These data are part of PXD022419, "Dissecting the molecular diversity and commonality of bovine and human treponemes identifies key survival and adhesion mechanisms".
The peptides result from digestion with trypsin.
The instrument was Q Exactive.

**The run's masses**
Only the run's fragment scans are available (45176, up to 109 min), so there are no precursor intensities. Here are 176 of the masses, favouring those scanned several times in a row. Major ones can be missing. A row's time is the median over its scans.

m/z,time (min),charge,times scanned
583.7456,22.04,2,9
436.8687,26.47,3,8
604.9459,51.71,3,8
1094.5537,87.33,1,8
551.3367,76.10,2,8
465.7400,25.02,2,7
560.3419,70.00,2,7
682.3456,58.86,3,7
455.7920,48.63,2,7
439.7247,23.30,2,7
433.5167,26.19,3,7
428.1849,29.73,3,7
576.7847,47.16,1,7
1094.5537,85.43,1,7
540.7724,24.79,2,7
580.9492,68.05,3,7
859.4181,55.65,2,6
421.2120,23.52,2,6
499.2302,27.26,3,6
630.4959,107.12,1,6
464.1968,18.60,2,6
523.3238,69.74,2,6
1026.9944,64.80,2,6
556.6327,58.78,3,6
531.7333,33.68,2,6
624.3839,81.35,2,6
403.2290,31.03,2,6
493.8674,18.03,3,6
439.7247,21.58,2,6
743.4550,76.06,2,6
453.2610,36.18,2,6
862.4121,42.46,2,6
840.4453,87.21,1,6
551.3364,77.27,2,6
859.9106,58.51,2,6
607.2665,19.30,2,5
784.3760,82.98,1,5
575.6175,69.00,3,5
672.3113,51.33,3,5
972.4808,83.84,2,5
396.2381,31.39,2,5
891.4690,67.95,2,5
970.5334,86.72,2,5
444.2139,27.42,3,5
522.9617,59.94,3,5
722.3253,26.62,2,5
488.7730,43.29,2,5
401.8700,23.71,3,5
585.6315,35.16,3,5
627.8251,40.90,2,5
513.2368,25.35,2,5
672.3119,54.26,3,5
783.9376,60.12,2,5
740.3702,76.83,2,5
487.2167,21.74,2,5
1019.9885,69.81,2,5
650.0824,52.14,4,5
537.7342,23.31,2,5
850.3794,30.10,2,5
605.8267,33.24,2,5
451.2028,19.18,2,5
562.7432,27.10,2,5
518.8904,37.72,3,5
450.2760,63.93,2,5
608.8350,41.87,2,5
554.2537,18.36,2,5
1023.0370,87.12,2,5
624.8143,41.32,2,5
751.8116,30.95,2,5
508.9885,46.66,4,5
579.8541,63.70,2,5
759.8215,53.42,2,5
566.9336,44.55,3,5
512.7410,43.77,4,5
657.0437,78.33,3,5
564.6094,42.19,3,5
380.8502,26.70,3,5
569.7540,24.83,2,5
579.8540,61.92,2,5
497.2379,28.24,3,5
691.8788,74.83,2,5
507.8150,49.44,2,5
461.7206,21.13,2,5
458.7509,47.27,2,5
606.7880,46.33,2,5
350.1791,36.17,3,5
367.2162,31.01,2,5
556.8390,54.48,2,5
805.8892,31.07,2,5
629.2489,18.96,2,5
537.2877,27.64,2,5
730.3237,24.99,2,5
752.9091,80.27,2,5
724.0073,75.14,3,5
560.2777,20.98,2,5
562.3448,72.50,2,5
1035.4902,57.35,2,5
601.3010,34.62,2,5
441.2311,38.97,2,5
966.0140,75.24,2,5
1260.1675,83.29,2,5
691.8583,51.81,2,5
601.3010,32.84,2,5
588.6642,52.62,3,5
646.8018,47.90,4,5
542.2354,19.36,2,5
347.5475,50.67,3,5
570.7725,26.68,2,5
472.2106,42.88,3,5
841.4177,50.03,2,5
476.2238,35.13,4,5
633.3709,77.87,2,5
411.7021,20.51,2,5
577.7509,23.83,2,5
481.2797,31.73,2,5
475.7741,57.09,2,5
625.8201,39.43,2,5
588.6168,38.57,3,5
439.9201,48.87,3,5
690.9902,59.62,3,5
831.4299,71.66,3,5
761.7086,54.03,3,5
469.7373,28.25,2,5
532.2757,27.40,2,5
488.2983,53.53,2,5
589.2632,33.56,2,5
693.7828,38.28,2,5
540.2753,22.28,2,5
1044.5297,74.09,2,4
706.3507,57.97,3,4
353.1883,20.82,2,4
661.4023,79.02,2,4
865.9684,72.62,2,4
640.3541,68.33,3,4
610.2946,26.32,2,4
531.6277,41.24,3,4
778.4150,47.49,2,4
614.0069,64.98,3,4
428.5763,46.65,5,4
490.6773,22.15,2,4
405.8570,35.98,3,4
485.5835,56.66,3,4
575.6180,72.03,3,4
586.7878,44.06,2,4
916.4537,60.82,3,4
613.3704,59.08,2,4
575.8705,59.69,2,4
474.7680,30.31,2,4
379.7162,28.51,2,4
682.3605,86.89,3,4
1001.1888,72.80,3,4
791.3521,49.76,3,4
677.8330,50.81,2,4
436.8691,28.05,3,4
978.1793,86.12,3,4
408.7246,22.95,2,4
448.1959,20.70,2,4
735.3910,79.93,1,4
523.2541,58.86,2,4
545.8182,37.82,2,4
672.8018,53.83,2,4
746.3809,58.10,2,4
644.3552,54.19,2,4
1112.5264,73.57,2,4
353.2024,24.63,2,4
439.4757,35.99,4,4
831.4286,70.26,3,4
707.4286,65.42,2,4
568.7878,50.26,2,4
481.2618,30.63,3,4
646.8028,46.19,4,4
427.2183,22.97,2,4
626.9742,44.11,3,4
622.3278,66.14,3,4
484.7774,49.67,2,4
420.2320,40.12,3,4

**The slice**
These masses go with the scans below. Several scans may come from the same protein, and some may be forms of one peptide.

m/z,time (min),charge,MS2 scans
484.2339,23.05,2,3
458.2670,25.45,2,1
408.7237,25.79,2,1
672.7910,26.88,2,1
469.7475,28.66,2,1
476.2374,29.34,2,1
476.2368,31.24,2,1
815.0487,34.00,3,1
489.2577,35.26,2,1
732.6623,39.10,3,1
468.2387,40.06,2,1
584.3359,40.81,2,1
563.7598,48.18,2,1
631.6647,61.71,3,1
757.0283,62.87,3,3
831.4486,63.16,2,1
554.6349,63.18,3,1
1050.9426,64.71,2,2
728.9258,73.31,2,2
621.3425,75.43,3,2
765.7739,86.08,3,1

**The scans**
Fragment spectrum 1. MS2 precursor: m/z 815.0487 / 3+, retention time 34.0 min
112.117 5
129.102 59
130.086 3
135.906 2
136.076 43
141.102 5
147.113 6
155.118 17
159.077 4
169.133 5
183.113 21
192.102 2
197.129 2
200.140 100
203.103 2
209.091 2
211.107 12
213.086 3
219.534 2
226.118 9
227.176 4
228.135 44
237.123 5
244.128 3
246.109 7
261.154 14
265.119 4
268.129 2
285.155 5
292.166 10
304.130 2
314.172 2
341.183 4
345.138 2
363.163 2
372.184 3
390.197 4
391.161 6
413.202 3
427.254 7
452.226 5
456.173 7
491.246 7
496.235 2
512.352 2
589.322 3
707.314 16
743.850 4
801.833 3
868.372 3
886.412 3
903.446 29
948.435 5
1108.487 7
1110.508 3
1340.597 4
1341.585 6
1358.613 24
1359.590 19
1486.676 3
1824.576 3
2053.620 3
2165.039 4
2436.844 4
Fragment assignments:
- 147.113: y1
- 261.154: y2
- 390.197: y3
- 491.246: y4
- 707.314: y6
- 903.446: y8
- 452.226: y8++
- 1358.613: y12
- 1486.676: y13
- 743.850: y13++
- 1108.487: y20++
- 228.135: b2
- 285.155: b3
- 129.102: y1-H2O
- 130.086: y1-NH3
- 244.128: y2-NH3
- 372.184: y3-H2O
- 237.123: y4-H2O++
- 886.412: y8-NH3
- 1340.597: y12-H2O
- 1341.585: y12-NH3
- 211.107: b2-NH3
- 268.129: b3-NH3
- 200.140: a2
- 159.077: internal GT
- 169.133: internal PV-CO
- 197.129: internal PV
- 213.086: internal PD
- 246.109: internal TGS
- 265.119: internal TY
- 292.166: internal YK
- 341.183: internal KPD
- 345.138: internal TEN
- 413.202: internal EPVS
- 456.173: internal PDNE
- 136.076: Y immonium
Top hit: NLGTYTGSYKPDNEPVSETENK [90%]
Source protein: Efflux pump component MtrF (mtrF, S5ZWF5, Treponema pedis)

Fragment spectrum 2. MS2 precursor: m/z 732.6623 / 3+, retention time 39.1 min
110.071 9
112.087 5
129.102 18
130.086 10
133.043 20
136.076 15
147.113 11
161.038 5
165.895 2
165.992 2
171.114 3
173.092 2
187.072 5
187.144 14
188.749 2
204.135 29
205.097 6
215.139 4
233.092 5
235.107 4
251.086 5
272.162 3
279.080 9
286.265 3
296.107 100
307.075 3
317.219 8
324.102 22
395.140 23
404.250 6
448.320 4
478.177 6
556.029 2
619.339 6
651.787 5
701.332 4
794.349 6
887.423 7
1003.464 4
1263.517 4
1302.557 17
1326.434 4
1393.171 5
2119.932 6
Fragment assignments:
- 147.113: y1
- 204.135: y2
- 317.219: y3
- 404.250: y4
- 619.339: y6
- 887.423: y8
- 1302.557: y12
- 651.787: y12++
- 701.332: y13++
- 794.349: y15++
- 324.102: b2
- 395.140: b3
- 129.102: y1-H2O
- 130.086: y1-NH3
- 478.177: b4-H2O
- 133.043: a1
- 296.107: a2
- 171.114: internal IG
- 173.092: internal AT
- 187.072: internal GE
- 187.144: internal TI-CO
- 215.139: internal TI
- 235.107: internal YA
- 272.162: internal TIG
- 110.071: H immonium
- 136.076: Y immonium
Top hit: C(+57.02)YATIGEVGNEDHMNTSLGK [99%]
Source protein: a variant or close relative of Large ribosomal subunit protein uL2 (rplB, A0AA87NP29, Treponema medium)

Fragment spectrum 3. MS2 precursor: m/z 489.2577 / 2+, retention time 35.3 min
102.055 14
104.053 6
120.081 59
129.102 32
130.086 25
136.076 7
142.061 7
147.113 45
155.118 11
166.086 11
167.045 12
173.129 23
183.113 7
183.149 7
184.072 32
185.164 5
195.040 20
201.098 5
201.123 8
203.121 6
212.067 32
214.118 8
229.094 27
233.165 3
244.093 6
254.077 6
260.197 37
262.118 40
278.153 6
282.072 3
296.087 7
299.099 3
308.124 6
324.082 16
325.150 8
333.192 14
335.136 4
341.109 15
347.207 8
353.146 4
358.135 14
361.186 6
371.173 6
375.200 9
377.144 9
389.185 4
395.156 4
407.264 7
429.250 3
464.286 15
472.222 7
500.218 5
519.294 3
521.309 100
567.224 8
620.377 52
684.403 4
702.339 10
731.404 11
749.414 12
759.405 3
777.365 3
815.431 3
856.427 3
Fragment assignments:
- 147.113: y1
- 260.197: y2
- 407.264: y3
- 464.286: y4
- 521.309: y5
- 620.377: y6
- 749.414: y7
- 229.094: b2
- 358.135: b3
- 129.102: y1-H2O
- 130.086: y1-NH3
- 731.404: y7-H2O
- 212.067: b2-NH3
- 341.109: b3-NH3
- 201.098: a2
- 214.118: internal VGG
- 244.093: internal NE
- 262.118: internal GGF
- 361.186: internal VGGF
- 375.200: internal GGFL
- 102.055: E immonium
- 120.081: F immonium
Top hit: NNEVGGFLK [99%]
Source protein: Efflux pump component MtrF (mtrF, S5ZWF5, Treponema pedis)

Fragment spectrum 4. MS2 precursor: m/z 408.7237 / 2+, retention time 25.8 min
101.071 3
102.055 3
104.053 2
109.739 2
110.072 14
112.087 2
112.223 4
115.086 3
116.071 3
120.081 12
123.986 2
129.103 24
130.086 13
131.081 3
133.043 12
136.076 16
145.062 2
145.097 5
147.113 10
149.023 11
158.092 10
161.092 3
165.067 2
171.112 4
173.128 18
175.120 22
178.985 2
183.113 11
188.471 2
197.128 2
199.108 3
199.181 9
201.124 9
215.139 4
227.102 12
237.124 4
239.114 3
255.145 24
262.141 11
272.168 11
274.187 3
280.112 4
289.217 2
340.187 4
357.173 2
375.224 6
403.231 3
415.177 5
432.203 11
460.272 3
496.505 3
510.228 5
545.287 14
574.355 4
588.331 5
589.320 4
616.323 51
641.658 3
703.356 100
Fragment assignments:
- 175.120: y1
- 432.203: y3
- 545.287: y4
- 616.323: y5
- 703.356: y6
- 201.124: b2
- 158.092: y1-NH3
- 255.145: y2-NH3
- 415.177: y3-NH3
- 183.113: b2-H2O
- 173.128: a2
- 112.087: R-NH3 immonium
- 133.043: C(cam) immonium
Top hit: ISALC(+57.02)PR [99%]
Source protein: Uncharacterized protein (TPE_0432, S5ZY47, Treponema pedis)

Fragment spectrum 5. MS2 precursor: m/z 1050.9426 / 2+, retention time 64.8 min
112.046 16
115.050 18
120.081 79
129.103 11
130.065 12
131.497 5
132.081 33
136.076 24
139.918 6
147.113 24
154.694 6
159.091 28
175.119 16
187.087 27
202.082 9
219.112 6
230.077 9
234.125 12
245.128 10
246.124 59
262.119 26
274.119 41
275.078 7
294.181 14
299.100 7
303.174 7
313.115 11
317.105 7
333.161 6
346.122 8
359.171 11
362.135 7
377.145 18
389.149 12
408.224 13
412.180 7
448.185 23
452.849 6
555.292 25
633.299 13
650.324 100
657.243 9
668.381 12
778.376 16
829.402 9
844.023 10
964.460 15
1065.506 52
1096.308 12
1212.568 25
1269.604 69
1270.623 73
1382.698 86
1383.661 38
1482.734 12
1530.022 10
Fragment assignments:
- 147.113: y1
- 294.181: y2
- 408.224: y3
- 555.292: y4
- 668.381: y5
- 274.119: b2
- 389.149: b3
- 129.103: y1-H2O
- 246.124: a2
- 120.081: F immonium
- 136.076: Y immonium
- 159.091: W immonium
Top hit: SWDNSDYGYANC(+57.02)IFNFK [90%]
Source protein: Uncharacterized protein (TPE_0432, S5ZY47, Treponema pedis)
Probably co-isolated: AAFNDTVLGFTWQPSYQR/2 at m/z 1051.01, with y1 175.119, y5 650.324, y7 964.460, y8 1065.506, y10 1269.604

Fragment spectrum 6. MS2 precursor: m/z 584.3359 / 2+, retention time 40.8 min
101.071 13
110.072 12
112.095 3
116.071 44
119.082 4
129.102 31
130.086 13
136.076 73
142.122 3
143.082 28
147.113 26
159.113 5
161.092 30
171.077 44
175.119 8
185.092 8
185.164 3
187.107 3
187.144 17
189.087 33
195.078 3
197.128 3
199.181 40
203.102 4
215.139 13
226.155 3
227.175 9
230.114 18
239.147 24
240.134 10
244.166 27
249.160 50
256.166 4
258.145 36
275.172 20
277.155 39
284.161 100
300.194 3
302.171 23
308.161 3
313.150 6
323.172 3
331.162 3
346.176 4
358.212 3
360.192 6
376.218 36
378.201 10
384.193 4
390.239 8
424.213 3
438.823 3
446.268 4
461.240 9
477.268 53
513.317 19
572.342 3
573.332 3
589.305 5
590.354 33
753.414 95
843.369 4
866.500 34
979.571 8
Fragment assignments:
- 147.113: y1
- 275.172: y2
- 376.218: y3
- 477.268: y4
- 590.354: y5
- 753.414: y6
- 866.500: y7
- 189.087: b2
- 302.171: b3
- 129.102: y1-H2O
- 130.086: y1-NH3
- 258.145: y2-NH3
- 358.212: y3-H2O
- 572.342: y5-H2O
- 573.332: y5-NH3
- 171.077: b2-H2O
- 284.161: b3-H2O
- 161.092: a2
- 185.092: internal TT-H2O
- 187.144: internal TL-CO
- 197.128: internal TL-H2O
- 199.181: internal LI-CO
- 203.102: internal TT
- 215.139: internal TL
- 227.175: internal LI
- 230.114: internal TQ
- 249.160: internal IY-CO
- 277.155: internal IY
- 313.150: internal TTQ-H2O
- 331.162: internal TTQ
- 360.192: internal YLT-H2O
- 378.201: internal YLT
- 390.239: internal LIY
- 101.071: Q immonium
- 136.076: Y immonium
Top hit: STLIYLTTQK [99%]
Source protein: Uncharacterized protein (TPE_0432, S5ZY47, Treponema pedis)

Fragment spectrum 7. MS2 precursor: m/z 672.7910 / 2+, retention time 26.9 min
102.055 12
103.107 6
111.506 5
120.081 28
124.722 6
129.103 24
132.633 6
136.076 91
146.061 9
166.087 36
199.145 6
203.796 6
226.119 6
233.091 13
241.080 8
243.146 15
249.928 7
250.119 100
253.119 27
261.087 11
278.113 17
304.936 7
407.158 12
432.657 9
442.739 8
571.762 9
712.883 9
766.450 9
Fragment assignments:
- 166.087: y1
- 253.119: y2
- 278.113: b2
- 407.158: b3
- 261.087: b2-NH3
- 250.119: a2
- 243.146: internal NK
- 102.055: E immonium
- 120.081: F immonium
- 136.076: Y immonium
Top hit: NYEEENKNASF [90%]
Source protein: Uncharacterized protein (TPE_0432, S5ZY47, Treponema pedis)

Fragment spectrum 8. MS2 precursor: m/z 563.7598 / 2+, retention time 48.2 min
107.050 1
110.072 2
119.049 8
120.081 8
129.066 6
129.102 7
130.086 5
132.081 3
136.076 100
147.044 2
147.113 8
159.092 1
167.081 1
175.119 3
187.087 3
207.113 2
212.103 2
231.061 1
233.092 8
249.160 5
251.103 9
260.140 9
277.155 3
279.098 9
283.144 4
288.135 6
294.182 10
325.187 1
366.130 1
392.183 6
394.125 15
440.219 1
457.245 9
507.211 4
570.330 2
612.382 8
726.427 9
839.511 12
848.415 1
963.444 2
Fragment assignments:
- 147.113: y1
- 294.182: y2
- 457.245: y3
- 570.330: y4
- 848.415: y6
- 963.444: y7
- 279.098: b2
- 394.125: b3
- 129.102: y1-H2O
- 130.086: y1-NH3
- 277.155: y2-NH3
- 440.219: y3-NH3
- 251.103: a2
- 366.130: a3
- 231.061: internal DD
- 392.183: internal DYL
- 507.211: internal DDYL
- 120.081: F immonium
- 136.076: Y immonium
Top hit: YDDYLYFK [99%]
Source protein: V-type ATP synthase beta chain (atpB, A0AA87NU40, Treponema medium)

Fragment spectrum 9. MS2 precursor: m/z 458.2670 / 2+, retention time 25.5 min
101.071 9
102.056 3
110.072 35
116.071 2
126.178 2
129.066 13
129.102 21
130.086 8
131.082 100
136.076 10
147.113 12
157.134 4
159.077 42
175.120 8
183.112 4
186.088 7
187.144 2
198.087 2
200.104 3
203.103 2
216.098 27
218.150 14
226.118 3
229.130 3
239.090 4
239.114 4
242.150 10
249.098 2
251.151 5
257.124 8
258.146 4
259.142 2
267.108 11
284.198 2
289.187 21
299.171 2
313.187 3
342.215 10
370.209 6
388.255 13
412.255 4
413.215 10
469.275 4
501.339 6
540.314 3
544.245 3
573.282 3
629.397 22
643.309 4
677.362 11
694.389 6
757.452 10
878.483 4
Fragment assignments:
- 147.113: y1
- 218.150: y2
- 289.187: y3
- 388.255: y4
- 501.339: y5
- 629.397: y7
- 757.452: y9
- 159.077: b2
- 216.098: b3
- 129.102: y1-H2O
- 130.086: y1-NH3
- 198.087: b3-H2O
- 131.082: a2
- 101.071: internal AG-CO
- 129.066: internal AG
- 186.088: internal GAG
- 200.104: internal AGA
- 242.150: internal GAL
- 257.124: internal AGAG
- 284.198: internal ALV
- 313.187: internal AGAL
Top hit: SAGAGALVAAK [99%]
Source protein: a variant or close relative of Large ribosomal subunit protein uL2 (rplB, A0AA87NP29, Treponema medium)

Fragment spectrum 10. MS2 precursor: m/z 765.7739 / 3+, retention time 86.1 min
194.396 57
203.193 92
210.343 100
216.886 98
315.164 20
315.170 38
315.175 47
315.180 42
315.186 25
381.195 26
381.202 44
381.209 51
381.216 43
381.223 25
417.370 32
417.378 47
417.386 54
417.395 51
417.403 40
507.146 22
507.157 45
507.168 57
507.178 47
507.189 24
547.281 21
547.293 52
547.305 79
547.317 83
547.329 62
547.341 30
Fragment assignments: nothing assigned
Top hit: no confident match

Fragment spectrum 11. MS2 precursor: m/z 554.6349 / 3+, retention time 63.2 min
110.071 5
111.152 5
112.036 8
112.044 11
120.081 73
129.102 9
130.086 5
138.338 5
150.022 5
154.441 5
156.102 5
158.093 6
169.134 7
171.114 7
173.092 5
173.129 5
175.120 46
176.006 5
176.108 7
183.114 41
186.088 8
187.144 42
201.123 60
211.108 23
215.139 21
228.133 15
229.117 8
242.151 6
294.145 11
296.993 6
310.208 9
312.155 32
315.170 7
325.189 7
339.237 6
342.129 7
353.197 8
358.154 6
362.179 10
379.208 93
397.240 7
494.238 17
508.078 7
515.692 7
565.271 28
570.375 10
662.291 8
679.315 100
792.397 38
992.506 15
Fragment assignments:
- 175.120: y1
- 379.208: y3
- 494.238: y4
- 565.271: y5
- 679.315: y6
- 792.397: y7
- 992.506: y9
- 229.117: b2
- 158.093: y1-NH3
- 362.179: y3-NH3
- 662.291: y6-NH3
- 211.108: b2-H2O
- 312.155: b3-H2O
- 201.123: a2
- 171.114: internal IG
- 186.088: internal NA
- 187.144: internal TI-CO
- 215.139: internal TI
- 228.133: internal LN
- 242.151: internal IGA
- 120.081: F immonium
Top hit: EVTIGAVSLLNADGFR [99%]
Source protein: Efflux pump component MtrF (mtrF, S5ZWF5, Treponema pedis)

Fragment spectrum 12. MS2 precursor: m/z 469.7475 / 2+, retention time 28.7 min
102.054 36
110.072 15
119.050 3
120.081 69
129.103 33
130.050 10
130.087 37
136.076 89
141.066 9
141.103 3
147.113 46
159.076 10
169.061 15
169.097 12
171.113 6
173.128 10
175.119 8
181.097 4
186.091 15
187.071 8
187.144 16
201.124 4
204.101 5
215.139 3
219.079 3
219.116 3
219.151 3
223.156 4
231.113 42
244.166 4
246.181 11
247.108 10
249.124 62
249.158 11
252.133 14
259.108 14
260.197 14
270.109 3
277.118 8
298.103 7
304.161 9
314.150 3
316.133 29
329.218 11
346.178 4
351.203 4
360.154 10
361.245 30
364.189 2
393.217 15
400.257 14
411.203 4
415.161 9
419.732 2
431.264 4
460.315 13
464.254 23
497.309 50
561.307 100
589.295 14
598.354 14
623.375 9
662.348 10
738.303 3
Fragment assignments:
- 147.113: y1
- 260.197: y2
- 361.245: y3
- 460.315: y4
- 623.375: y5
- 187.071: b2
- 129.103: y1-H2O
- 130.087: y1-NH3
- 169.061: b2-H2O
- 298.103: b3-H2O
- 102.054: a1
- 159.076: a2
- 346.178: internal YVT-H2O
- 364.189: internal YVT
- 136.076: Y immonium
Top hit: EGEYVTIK [99%]
Source protein: a variant or close relative of Large ribosomal subunit protein uL2 (rplB, A0AA87NP29, Treponema medium)

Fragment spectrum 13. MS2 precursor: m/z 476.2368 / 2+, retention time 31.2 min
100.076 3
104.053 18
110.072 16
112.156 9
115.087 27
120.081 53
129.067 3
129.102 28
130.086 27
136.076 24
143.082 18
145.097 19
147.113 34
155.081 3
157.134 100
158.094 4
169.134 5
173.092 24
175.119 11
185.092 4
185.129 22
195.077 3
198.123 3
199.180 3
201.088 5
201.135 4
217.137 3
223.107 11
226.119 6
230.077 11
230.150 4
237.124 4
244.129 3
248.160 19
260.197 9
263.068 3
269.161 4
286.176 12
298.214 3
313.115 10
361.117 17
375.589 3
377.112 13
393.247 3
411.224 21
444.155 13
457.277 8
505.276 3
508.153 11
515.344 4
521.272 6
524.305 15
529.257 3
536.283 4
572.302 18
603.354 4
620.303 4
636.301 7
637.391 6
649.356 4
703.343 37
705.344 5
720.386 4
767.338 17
Fragment assignments:
- 147.113: y1
- 260.197: y2
- 521.272: y4
- 636.301: y5
- 767.338: y6
- 185.129: b2
- 129.102: y1-H2O
- 130.086: y1-NH3
- 457.277: y4-CH4SO
- 572.302: y5-CH4SO
- 703.343: y6-CH4SO
- 157.134: a2
- 361.117: internal MDN
- 377.112: internal DNM(+15.99)
- 508.153: internal MDNM(+15.99)
- 104.053: M immonium
Top hit: ALMDNM(+15.99)IK [85%] or ALM(+15.99)DNMIK [10%]
These differ only in where the modification sits.
Source protein: V-type ATP synthase beta chain (atpB, A0AA87NU40, Treponema medium)

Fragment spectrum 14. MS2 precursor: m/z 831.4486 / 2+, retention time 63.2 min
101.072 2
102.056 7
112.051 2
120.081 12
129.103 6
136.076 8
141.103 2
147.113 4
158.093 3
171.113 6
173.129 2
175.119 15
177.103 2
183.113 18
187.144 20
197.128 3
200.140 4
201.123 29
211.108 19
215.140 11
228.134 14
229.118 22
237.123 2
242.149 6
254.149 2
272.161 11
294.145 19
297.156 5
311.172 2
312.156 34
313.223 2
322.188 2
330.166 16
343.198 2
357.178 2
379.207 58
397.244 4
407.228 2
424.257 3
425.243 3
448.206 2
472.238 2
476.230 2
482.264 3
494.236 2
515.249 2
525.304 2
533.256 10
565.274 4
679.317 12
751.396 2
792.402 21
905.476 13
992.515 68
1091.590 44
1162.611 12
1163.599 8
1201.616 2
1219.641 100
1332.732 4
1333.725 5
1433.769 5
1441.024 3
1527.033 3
The same neutral mass as scan 11, in a different charge state and at about the same time. Recurring here: that scan's b2, y1, y3, y4, y5, y6, y7 and y9.
Fragment assignments:
- 175.119: y1
- 322.188: y2
- 379.207: y3
- 494.236: y4
- 565.274: y5
- 679.317: y6
- 792.402: y7
- 905.476: y8
- 992.515: y9
- 1091.590: y10
- 1162.611: y11
- 1219.641: y12
- 1332.732: y13
- 1433.769: y14
- 229.118: b2
- 330.166: b3
- 158.093: y1-NH3
- 476.230: y4-H2O
- 211.108: b2-H2O
- 312.156: b3-H2O
- 425.243: b4-H2O
- 482.264: b5-H2O
- 102.056: a1
- 201.123: a2
- 171.113: internal IG
- 187.144: internal TI-CO
- 197.128: internal TI-H2O
- 200.140: internal LN-CO
- 215.140: internal TI
- 228.134: internal LN
- 242.149: internal IGA
- 254.149: internal TIG-H2O
- 272.161: internal TIG
- 343.198: internal TIGA
- 120.081: F immonium
- 1333.725: y13 isotope
Top hit: EVTIGAVSLLNADGFR [99%]
Source protein: Efflux pump component MtrF (mtrF, S5ZWF5, Treponema pedis)

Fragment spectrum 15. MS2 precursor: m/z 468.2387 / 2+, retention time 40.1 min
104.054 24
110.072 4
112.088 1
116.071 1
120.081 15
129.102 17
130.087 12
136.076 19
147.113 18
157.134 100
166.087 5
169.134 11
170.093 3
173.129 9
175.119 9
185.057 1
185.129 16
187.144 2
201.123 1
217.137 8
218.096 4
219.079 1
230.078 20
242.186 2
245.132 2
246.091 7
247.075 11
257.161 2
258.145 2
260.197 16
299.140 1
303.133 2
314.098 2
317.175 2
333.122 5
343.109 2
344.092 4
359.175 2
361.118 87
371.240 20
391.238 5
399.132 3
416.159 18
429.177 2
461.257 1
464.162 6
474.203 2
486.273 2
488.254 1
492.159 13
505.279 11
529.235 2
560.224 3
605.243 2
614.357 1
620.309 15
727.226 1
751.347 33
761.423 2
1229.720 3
Against scan 13, the neutral mass is about 16.00 Da lighter. The peaks in common include scan 13's b2, y1 and y2. Moved by the same mass: that scan's y4 to 505.279, y5 to 620.309, y6 to 751.347.
Fragment assignments:
- 147.113: y1
- 260.197: y2
- 391.238: y3
- 505.279: y4
- 620.309: y5
- 751.347: y6
- 185.129: b2
- 129.102: y1-H2O
- 130.087: y1-NH3
- 242.186: y2-H2O
- 488.254: y4-NH3
- 157.134: a2
- 217.137: internal LM-CO
- 218.096: internal NM-CO
- 219.079: internal MD-CO
- 230.078: internal DN
- 245.132: internal LM
- 246.091: internal NM
- 247.075: internal MD
- 359.175: internal NMI
- 361.118: internal MDN
- 474.203: internal LMDN
- 492.159: internal MDNM
- 104.054: M immonium
Top hit: ALMDNMIK [99%]
Source protein: V-type ATP synthase beta chain (atpB, A0AA87NU40, Treponema medium)

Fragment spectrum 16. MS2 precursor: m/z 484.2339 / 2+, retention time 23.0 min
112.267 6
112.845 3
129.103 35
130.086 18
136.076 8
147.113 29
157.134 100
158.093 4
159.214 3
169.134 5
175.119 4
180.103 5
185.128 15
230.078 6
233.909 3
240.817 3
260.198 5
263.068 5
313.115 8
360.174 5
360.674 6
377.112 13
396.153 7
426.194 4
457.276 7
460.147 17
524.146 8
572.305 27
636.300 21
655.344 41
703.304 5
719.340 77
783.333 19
Relative to scan 13, this peptide measures about 15.99 Da heavier. Recurring here: scan 13's b2, y1, y2 and y5. Moved by the same mass: that scan's y6 to 783.333.
Fragment assignments:
- 147.113: y1
- 260.198: y2
- 636.300: y5
- 783.333: y6
- 185.128: b2
- 129.103: y1-H2O
- 130.086: y1-NH3
- 457.276: y4-CH4SO
- 572.305: y5-CH4SO
- 719.340: y6-CH4SO
- 157.134: a2
- 377.112: internal M(+15.99)DN
- 524.146: internal M(+15.99)DNM(+15.99)
Top hit: ALM(+15.99)DNM(+15.99)IK [99%]
Source protein: V-type ATP synthase beta chain (atpB, A0AA87NU40, Treponema medium)

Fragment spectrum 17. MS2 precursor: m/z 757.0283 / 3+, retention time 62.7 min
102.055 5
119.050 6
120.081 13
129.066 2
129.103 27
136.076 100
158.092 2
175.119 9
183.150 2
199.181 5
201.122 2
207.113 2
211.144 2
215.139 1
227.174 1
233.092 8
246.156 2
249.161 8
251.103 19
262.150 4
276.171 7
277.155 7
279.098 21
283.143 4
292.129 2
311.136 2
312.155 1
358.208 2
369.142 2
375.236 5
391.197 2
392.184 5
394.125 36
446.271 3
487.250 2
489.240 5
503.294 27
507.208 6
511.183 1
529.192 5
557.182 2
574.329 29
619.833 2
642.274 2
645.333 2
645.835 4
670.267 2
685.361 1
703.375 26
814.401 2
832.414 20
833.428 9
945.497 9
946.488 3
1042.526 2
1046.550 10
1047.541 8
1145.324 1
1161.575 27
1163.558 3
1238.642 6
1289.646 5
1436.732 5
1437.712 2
Compared with scan 8, the neutral mass is about 1142.56 Da heavier. Shared peaks include scan 8's b2 and b3. Moved by the same mass: that scan's y1 to 1289.646 (y12 here), y2 to 1436.732 (y13 here).
Fragment assignments:
- 175.119: y1
- 262.150: y2
- 375.236: y3
- 446.271: y4
- 503.294: y5
- 574.329: y6
- 703.375: y7
- 832.414: y8
- 945.497: y9
- 1046.550: y10
- 1161.575: y11
- 1289.646: y12
- 645.333: y12++
- 1436.732: y13
- 279.098: b2
- 394.125: b3
- 557.182: b4
- 670.267: b5
- 158.092: y1-NH3
- 358.208: y3-NH3
- 685.361: y7-H2O
- 814.401: y8-H2O
- 251.103: a2
- 529.192: a4
- 642.274: a5
- 129.066: internal AG
- 201.122: internal LS
- 215.139: internal TL
- 249.161: internal YL-CO
- 276.171: internal FK
- 277.155: internal YL
- 283.143: internal YF-CO
- 311.136: internal YF
- 391.197: internal FKD
- 392.184: internal DYL
- 507.208: internal DDYL
- 102.055: E immonium
- 120.081: F immonium
- 136.076: Y immonium
Top hit: YDDYLYFKDTLEEAGALSR [99%]
Source protein: V-type ATP synthase beta chain (atpB, A0AA87NU40, Treponema medium)

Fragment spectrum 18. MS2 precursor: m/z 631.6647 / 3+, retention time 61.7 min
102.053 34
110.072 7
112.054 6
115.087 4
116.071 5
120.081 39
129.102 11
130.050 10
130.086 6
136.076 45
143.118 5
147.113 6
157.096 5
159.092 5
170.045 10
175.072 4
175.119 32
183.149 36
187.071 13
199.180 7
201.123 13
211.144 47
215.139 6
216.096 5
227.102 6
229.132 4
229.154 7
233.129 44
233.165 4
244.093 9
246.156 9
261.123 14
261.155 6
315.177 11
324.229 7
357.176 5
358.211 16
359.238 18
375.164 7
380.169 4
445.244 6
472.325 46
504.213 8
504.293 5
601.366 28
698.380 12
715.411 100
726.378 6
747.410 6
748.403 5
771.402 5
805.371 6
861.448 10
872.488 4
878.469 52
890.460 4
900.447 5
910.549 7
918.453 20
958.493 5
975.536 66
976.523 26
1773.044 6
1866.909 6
Fragment assignments:
- 175.119: y1
- 246.156: y2
- 359.238: y3
- 472.325: y4
- 601.366: y5
- 715.411: y6
- 358.211: y6++
- 878.469: y7
- 975.536: y8
- 890.460: y16++
- 211.144: b2
- 324.229: b3
- 918.453: b9
- 229.132: y2-NH3
- 698.380: y6-NH3
- 861.448: y7-NH3
- 958.493: y8-NH3
- 771.402: b8-H2O
- 900.447: b9-H2O
- 183.149: a2
- 175.072: internal SS
- 187.071: internal GE
- 216.096: internal NE-CO
- 227.102: internal EP
- 233.129: internal PY-CO
- 244.093: internal NE
- 261.123: internal PY
- 357.176: internal NEL
- 375.164: internal PYN
- 445.244: internal PIFS
- 504.213: internal EPYN
- 120.081: F immonium
- 136.076: Y immonium
Top hit: LPIFSSSGEPYNELLAR [99%]
Source protein: V-type ATP synthase beta chain (atpB, A0AA87NU40, Treponema medium)

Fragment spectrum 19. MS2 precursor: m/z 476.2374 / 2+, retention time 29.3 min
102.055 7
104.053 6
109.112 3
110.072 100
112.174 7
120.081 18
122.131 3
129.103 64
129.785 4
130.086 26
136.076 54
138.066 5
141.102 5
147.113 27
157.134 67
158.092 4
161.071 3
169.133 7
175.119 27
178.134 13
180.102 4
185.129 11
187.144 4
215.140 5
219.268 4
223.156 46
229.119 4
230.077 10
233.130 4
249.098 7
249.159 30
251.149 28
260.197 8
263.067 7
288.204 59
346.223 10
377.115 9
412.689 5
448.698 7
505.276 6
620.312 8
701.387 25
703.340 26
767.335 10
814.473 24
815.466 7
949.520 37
The same precursor as scan 13, but 2 min earlier. A modification may sit on another residue here, which would move the fragments between the two sites. Recurring here: that scan's b2, y1, y2 and y6.
Fragment assignments:
- 147.113: y1
- 260.197: y2
- 505.276: y4
- 620.312: y5
- 767.335: y6
- 185.129: b2
- 129.103: y1-H2O
- 130.086: y1-NH3
- 703.340: y6-CH4SO
- 157.134: a2
- 104.053: M immonium
Top hit: ALM(+15.99)DNMIK [99%]
Source protein: V-type ATP synthase beta chain (atpB, A0AA87NU40, Treponema medium)

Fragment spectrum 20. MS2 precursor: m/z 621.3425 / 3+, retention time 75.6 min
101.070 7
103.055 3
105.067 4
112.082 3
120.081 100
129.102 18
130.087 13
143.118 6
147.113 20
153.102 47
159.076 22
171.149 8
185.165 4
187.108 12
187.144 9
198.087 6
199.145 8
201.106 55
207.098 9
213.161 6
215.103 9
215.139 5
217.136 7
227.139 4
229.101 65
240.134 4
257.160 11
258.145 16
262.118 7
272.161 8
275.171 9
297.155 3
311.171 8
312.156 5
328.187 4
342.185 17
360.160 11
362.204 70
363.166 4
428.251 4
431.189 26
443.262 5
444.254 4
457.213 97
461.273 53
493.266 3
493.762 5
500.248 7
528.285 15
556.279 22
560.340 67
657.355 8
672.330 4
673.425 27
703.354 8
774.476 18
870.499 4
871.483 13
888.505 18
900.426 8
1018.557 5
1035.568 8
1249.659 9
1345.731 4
Fragment assignments:
- 147.113: y1
- 275.171: y2
- 362.204: y3
- 461.273: y4
- 560.340: y5
- 673.425: y6
- 774.476: y7
- 888.505: y8
- 159.076: b2
- 272.161: b3
- 500.248: b5
- 129.102: y1-H2O
- 130.087: y1-NH3
- 257.160: y2-H2O
- 258.145: y2-NH3
- 443.262: y4-H2O
- 870.499: y8-H2O
- 871.483: y8-NH3
- 1018.557: y9-NH3
- 1345.731: y12-NH3
- 171.149: internal VV-CO
- 185.165: internal LV-CO
- 187.108: internal VS
- 187.144: internal TL-CO
- 199.145: internal VV
- 201.106: internal PM-CO
- 213.161: internal LV
- 215.103: internal DV
- 215.139: internal TL
- 229.101: internal PM
- 262.118: internal FN
- 328.187: internal IDV
- 342.185: internal IPM
- 360.160: internal MID
- 363.166: internal FNT
- 428.251: internal NTLV
- 457.213: internal PMID
- 556.279: internal PMIDV
- 101.070: Q immonium
- 120.081: F immonium
Top hit: TGIPMIDVFNTLVVSQK [99%]
Source protein: V-type ATP synthase beta chain (atpB, A0AA87NU40, Treponema medium)

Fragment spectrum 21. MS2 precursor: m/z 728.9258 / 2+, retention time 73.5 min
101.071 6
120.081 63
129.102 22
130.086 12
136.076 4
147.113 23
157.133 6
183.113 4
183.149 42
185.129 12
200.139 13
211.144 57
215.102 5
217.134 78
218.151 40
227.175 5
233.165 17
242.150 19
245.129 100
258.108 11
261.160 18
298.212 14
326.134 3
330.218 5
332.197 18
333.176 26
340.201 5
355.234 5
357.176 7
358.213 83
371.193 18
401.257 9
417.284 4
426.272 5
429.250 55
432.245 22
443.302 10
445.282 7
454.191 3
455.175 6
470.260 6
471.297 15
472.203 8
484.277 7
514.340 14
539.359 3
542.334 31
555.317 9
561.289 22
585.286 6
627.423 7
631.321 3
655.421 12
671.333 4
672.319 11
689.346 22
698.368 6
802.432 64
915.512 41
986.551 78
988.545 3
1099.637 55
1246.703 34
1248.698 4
Fragment assignments:
- 147.113: y1
- 218.151: y2
- 333.176: y3
- 432.245: y4
- 561.289: y5
- 689.346: y6
- 802.432: y7
- 915.512: y8
- 986.551: y9
- 1099.637: y10
- 1246.703: y11
- 211.144: b2
- 358.213: b3
- 471.297: b4
- 542.334: b5
- 655.421: b6
- 129.102: y1-H2O
- 130.086: y1-NH3
- 200.139: y2-H2O
- 671.333: y6-H2O
- 672.319: y6-NH3
- 340.201: b3-H2O
- 183.149: a2
- 330.218: a3
- 443.302: a4
- 514.340: a5
- 627.423: a6
- 157.133: internal LA-CO
- 185.129: internal LA
- 215.102: internal VD
- 217.134: internal PF-CO
- 227.175: internal IL
- 233.165: internal FL-CO
- 242.150: internal LQ
- 245.129: internal PF
- 258.108: internal QE
- 261.160: internal FL
- 298.212: internal LAI
- 332.197: internal FLA
- 355.234: internal ILQ
- 357.176: internal QEV
- 371.193: internal LQE
- 426.272: internal AILQ
- 429.250: internal PFLA
- 445.282: internal FLAI
- 470.260: internal LQEV
- 472.203: internal QEVD
- 484.277: internal ILQE
- 101.071: Q immonium
- 120.081: F immonium
Top hit: LPFLAILQEVDAK [99%]
Source protein: Efflux pump component MtrF (mtrF, S5ZWF5, Treponema pedis)

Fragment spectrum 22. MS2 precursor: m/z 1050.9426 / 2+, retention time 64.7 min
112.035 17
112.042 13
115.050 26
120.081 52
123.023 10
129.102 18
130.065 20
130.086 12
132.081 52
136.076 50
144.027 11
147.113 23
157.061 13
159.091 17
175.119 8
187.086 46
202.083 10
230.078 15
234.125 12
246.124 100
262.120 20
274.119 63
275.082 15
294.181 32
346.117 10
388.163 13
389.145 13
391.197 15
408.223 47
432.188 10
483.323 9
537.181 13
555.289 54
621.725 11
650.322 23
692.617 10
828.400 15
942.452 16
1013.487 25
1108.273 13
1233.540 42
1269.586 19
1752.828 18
The same precursor as scan 5 and at about the same time. The peaks in common include scan 5's b2, b3, y1, y2, y3 and y4.
Fragment assignments:
- 147.113: y1
- 294.181: y2
- 408.223: y3
- 555.289: y4
- 828.400: y6
- 942.452: y7
- 1013.487: y8
- 274.119: b2
- 389.145: b3
- 129.102: y1-H2O
- 130.086: y1-NH3
- 391.197: y3-NH3
- 246.124: a2
- 202.083: internal NS
- 230.078: internal DN
- 234.125: internal FN-CO
- 262.120: internal FN
- 275.082: internal NC(+57.02)
- 346.117: internal ANC(+57.02)
- 388.163: internal NC(+57.02)I
- 120.081: F immonium
- 136.076: Y immonium
- 159.091: W immonium
Top hit: SWDNSDYGYANC(+57.02)IFNFK [99%]
Source protein: Uncharacterized protein (TPE_0432, S5ZY47, Treponema pedis)

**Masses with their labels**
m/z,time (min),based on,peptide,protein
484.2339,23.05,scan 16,ALM(+15.99)DNM(+15.99)IK,atpB
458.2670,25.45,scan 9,SAGAGALVAAK,a variant or close relative of rplB
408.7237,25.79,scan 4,ISALC(+57.02)PR,Uncharacterized protein (S5ZY47)
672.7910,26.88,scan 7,NYEEENKNASF,Uncharacterized protein (S5ZY47)
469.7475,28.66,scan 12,EGEYVTIK,a variant or close relative of rplB
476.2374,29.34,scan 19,ALM(+15.99)DNMIK,atpB
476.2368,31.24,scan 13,ALMDNM(+15.99)IK (site uncertain),atpB
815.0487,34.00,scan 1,NLGTYTGSYKPDNEPVSETENK,mtrF
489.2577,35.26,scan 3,NNEVGGFLK,mtrF
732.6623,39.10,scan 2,C(+57.02)YATIGEVGNEDHMNTSLGK,a variant or close relative of rplB
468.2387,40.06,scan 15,ALMDNMIK,atpB
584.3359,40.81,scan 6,STLIYLTTQK,Uncharacterized protein (S5ZY47)
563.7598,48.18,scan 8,YDDYLYFK,atpB
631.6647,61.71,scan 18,LPIFSSSGEPYNELLAR,atpB
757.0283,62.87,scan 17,YDDYLYFKDTLEEAGALSR,atpB
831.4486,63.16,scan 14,EVTIGAVSLLNADGFR,mtrF
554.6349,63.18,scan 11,EVTIGAVSLLNADGFR,mtrF
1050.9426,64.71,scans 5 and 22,SWDNSDYGYANC(+57.02)IFNFK,Uncharacterized protein (S5ZY47)
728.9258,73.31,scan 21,LPFLAILQEVDAK,mtrF
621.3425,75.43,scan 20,TGIPMIDVFNTLVVSQK,atpB
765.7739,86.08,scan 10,unknown,-

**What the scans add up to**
- Scans 1, 3, 11, 14 and 21: 4 peptides of Efflux pump component MtrF (mtrF, S5ZWF5, Treponema pedis). These scans cover residues 6-14, 61-76, 240-261 and 287-299 of its 516 residues.
- Scans 2, 9 and 12: 3 peptides of Large ribosomal subunit protein uL2 (rplB, A0AA87NP29, Treponema medium) or of its close relatives.
- Scans 4, 5, 6, 7 and 22: 4 peptides of Uncharacterized protein (TPE_0432, S5ZY47, Treponema pedis). These scans cover residues 77-86, 210-216, 236-252 and 256-266 of its 266 residues.
- Scans 8, 13, 15, 16, 17, 18, 19 and 20: 5 peptides of V-type ATP synthase beta chain (atpB, A0AA87NU40, Treponema medium). These scans cover residues 126-159, 178-196 and 345-352 of its 439 residues.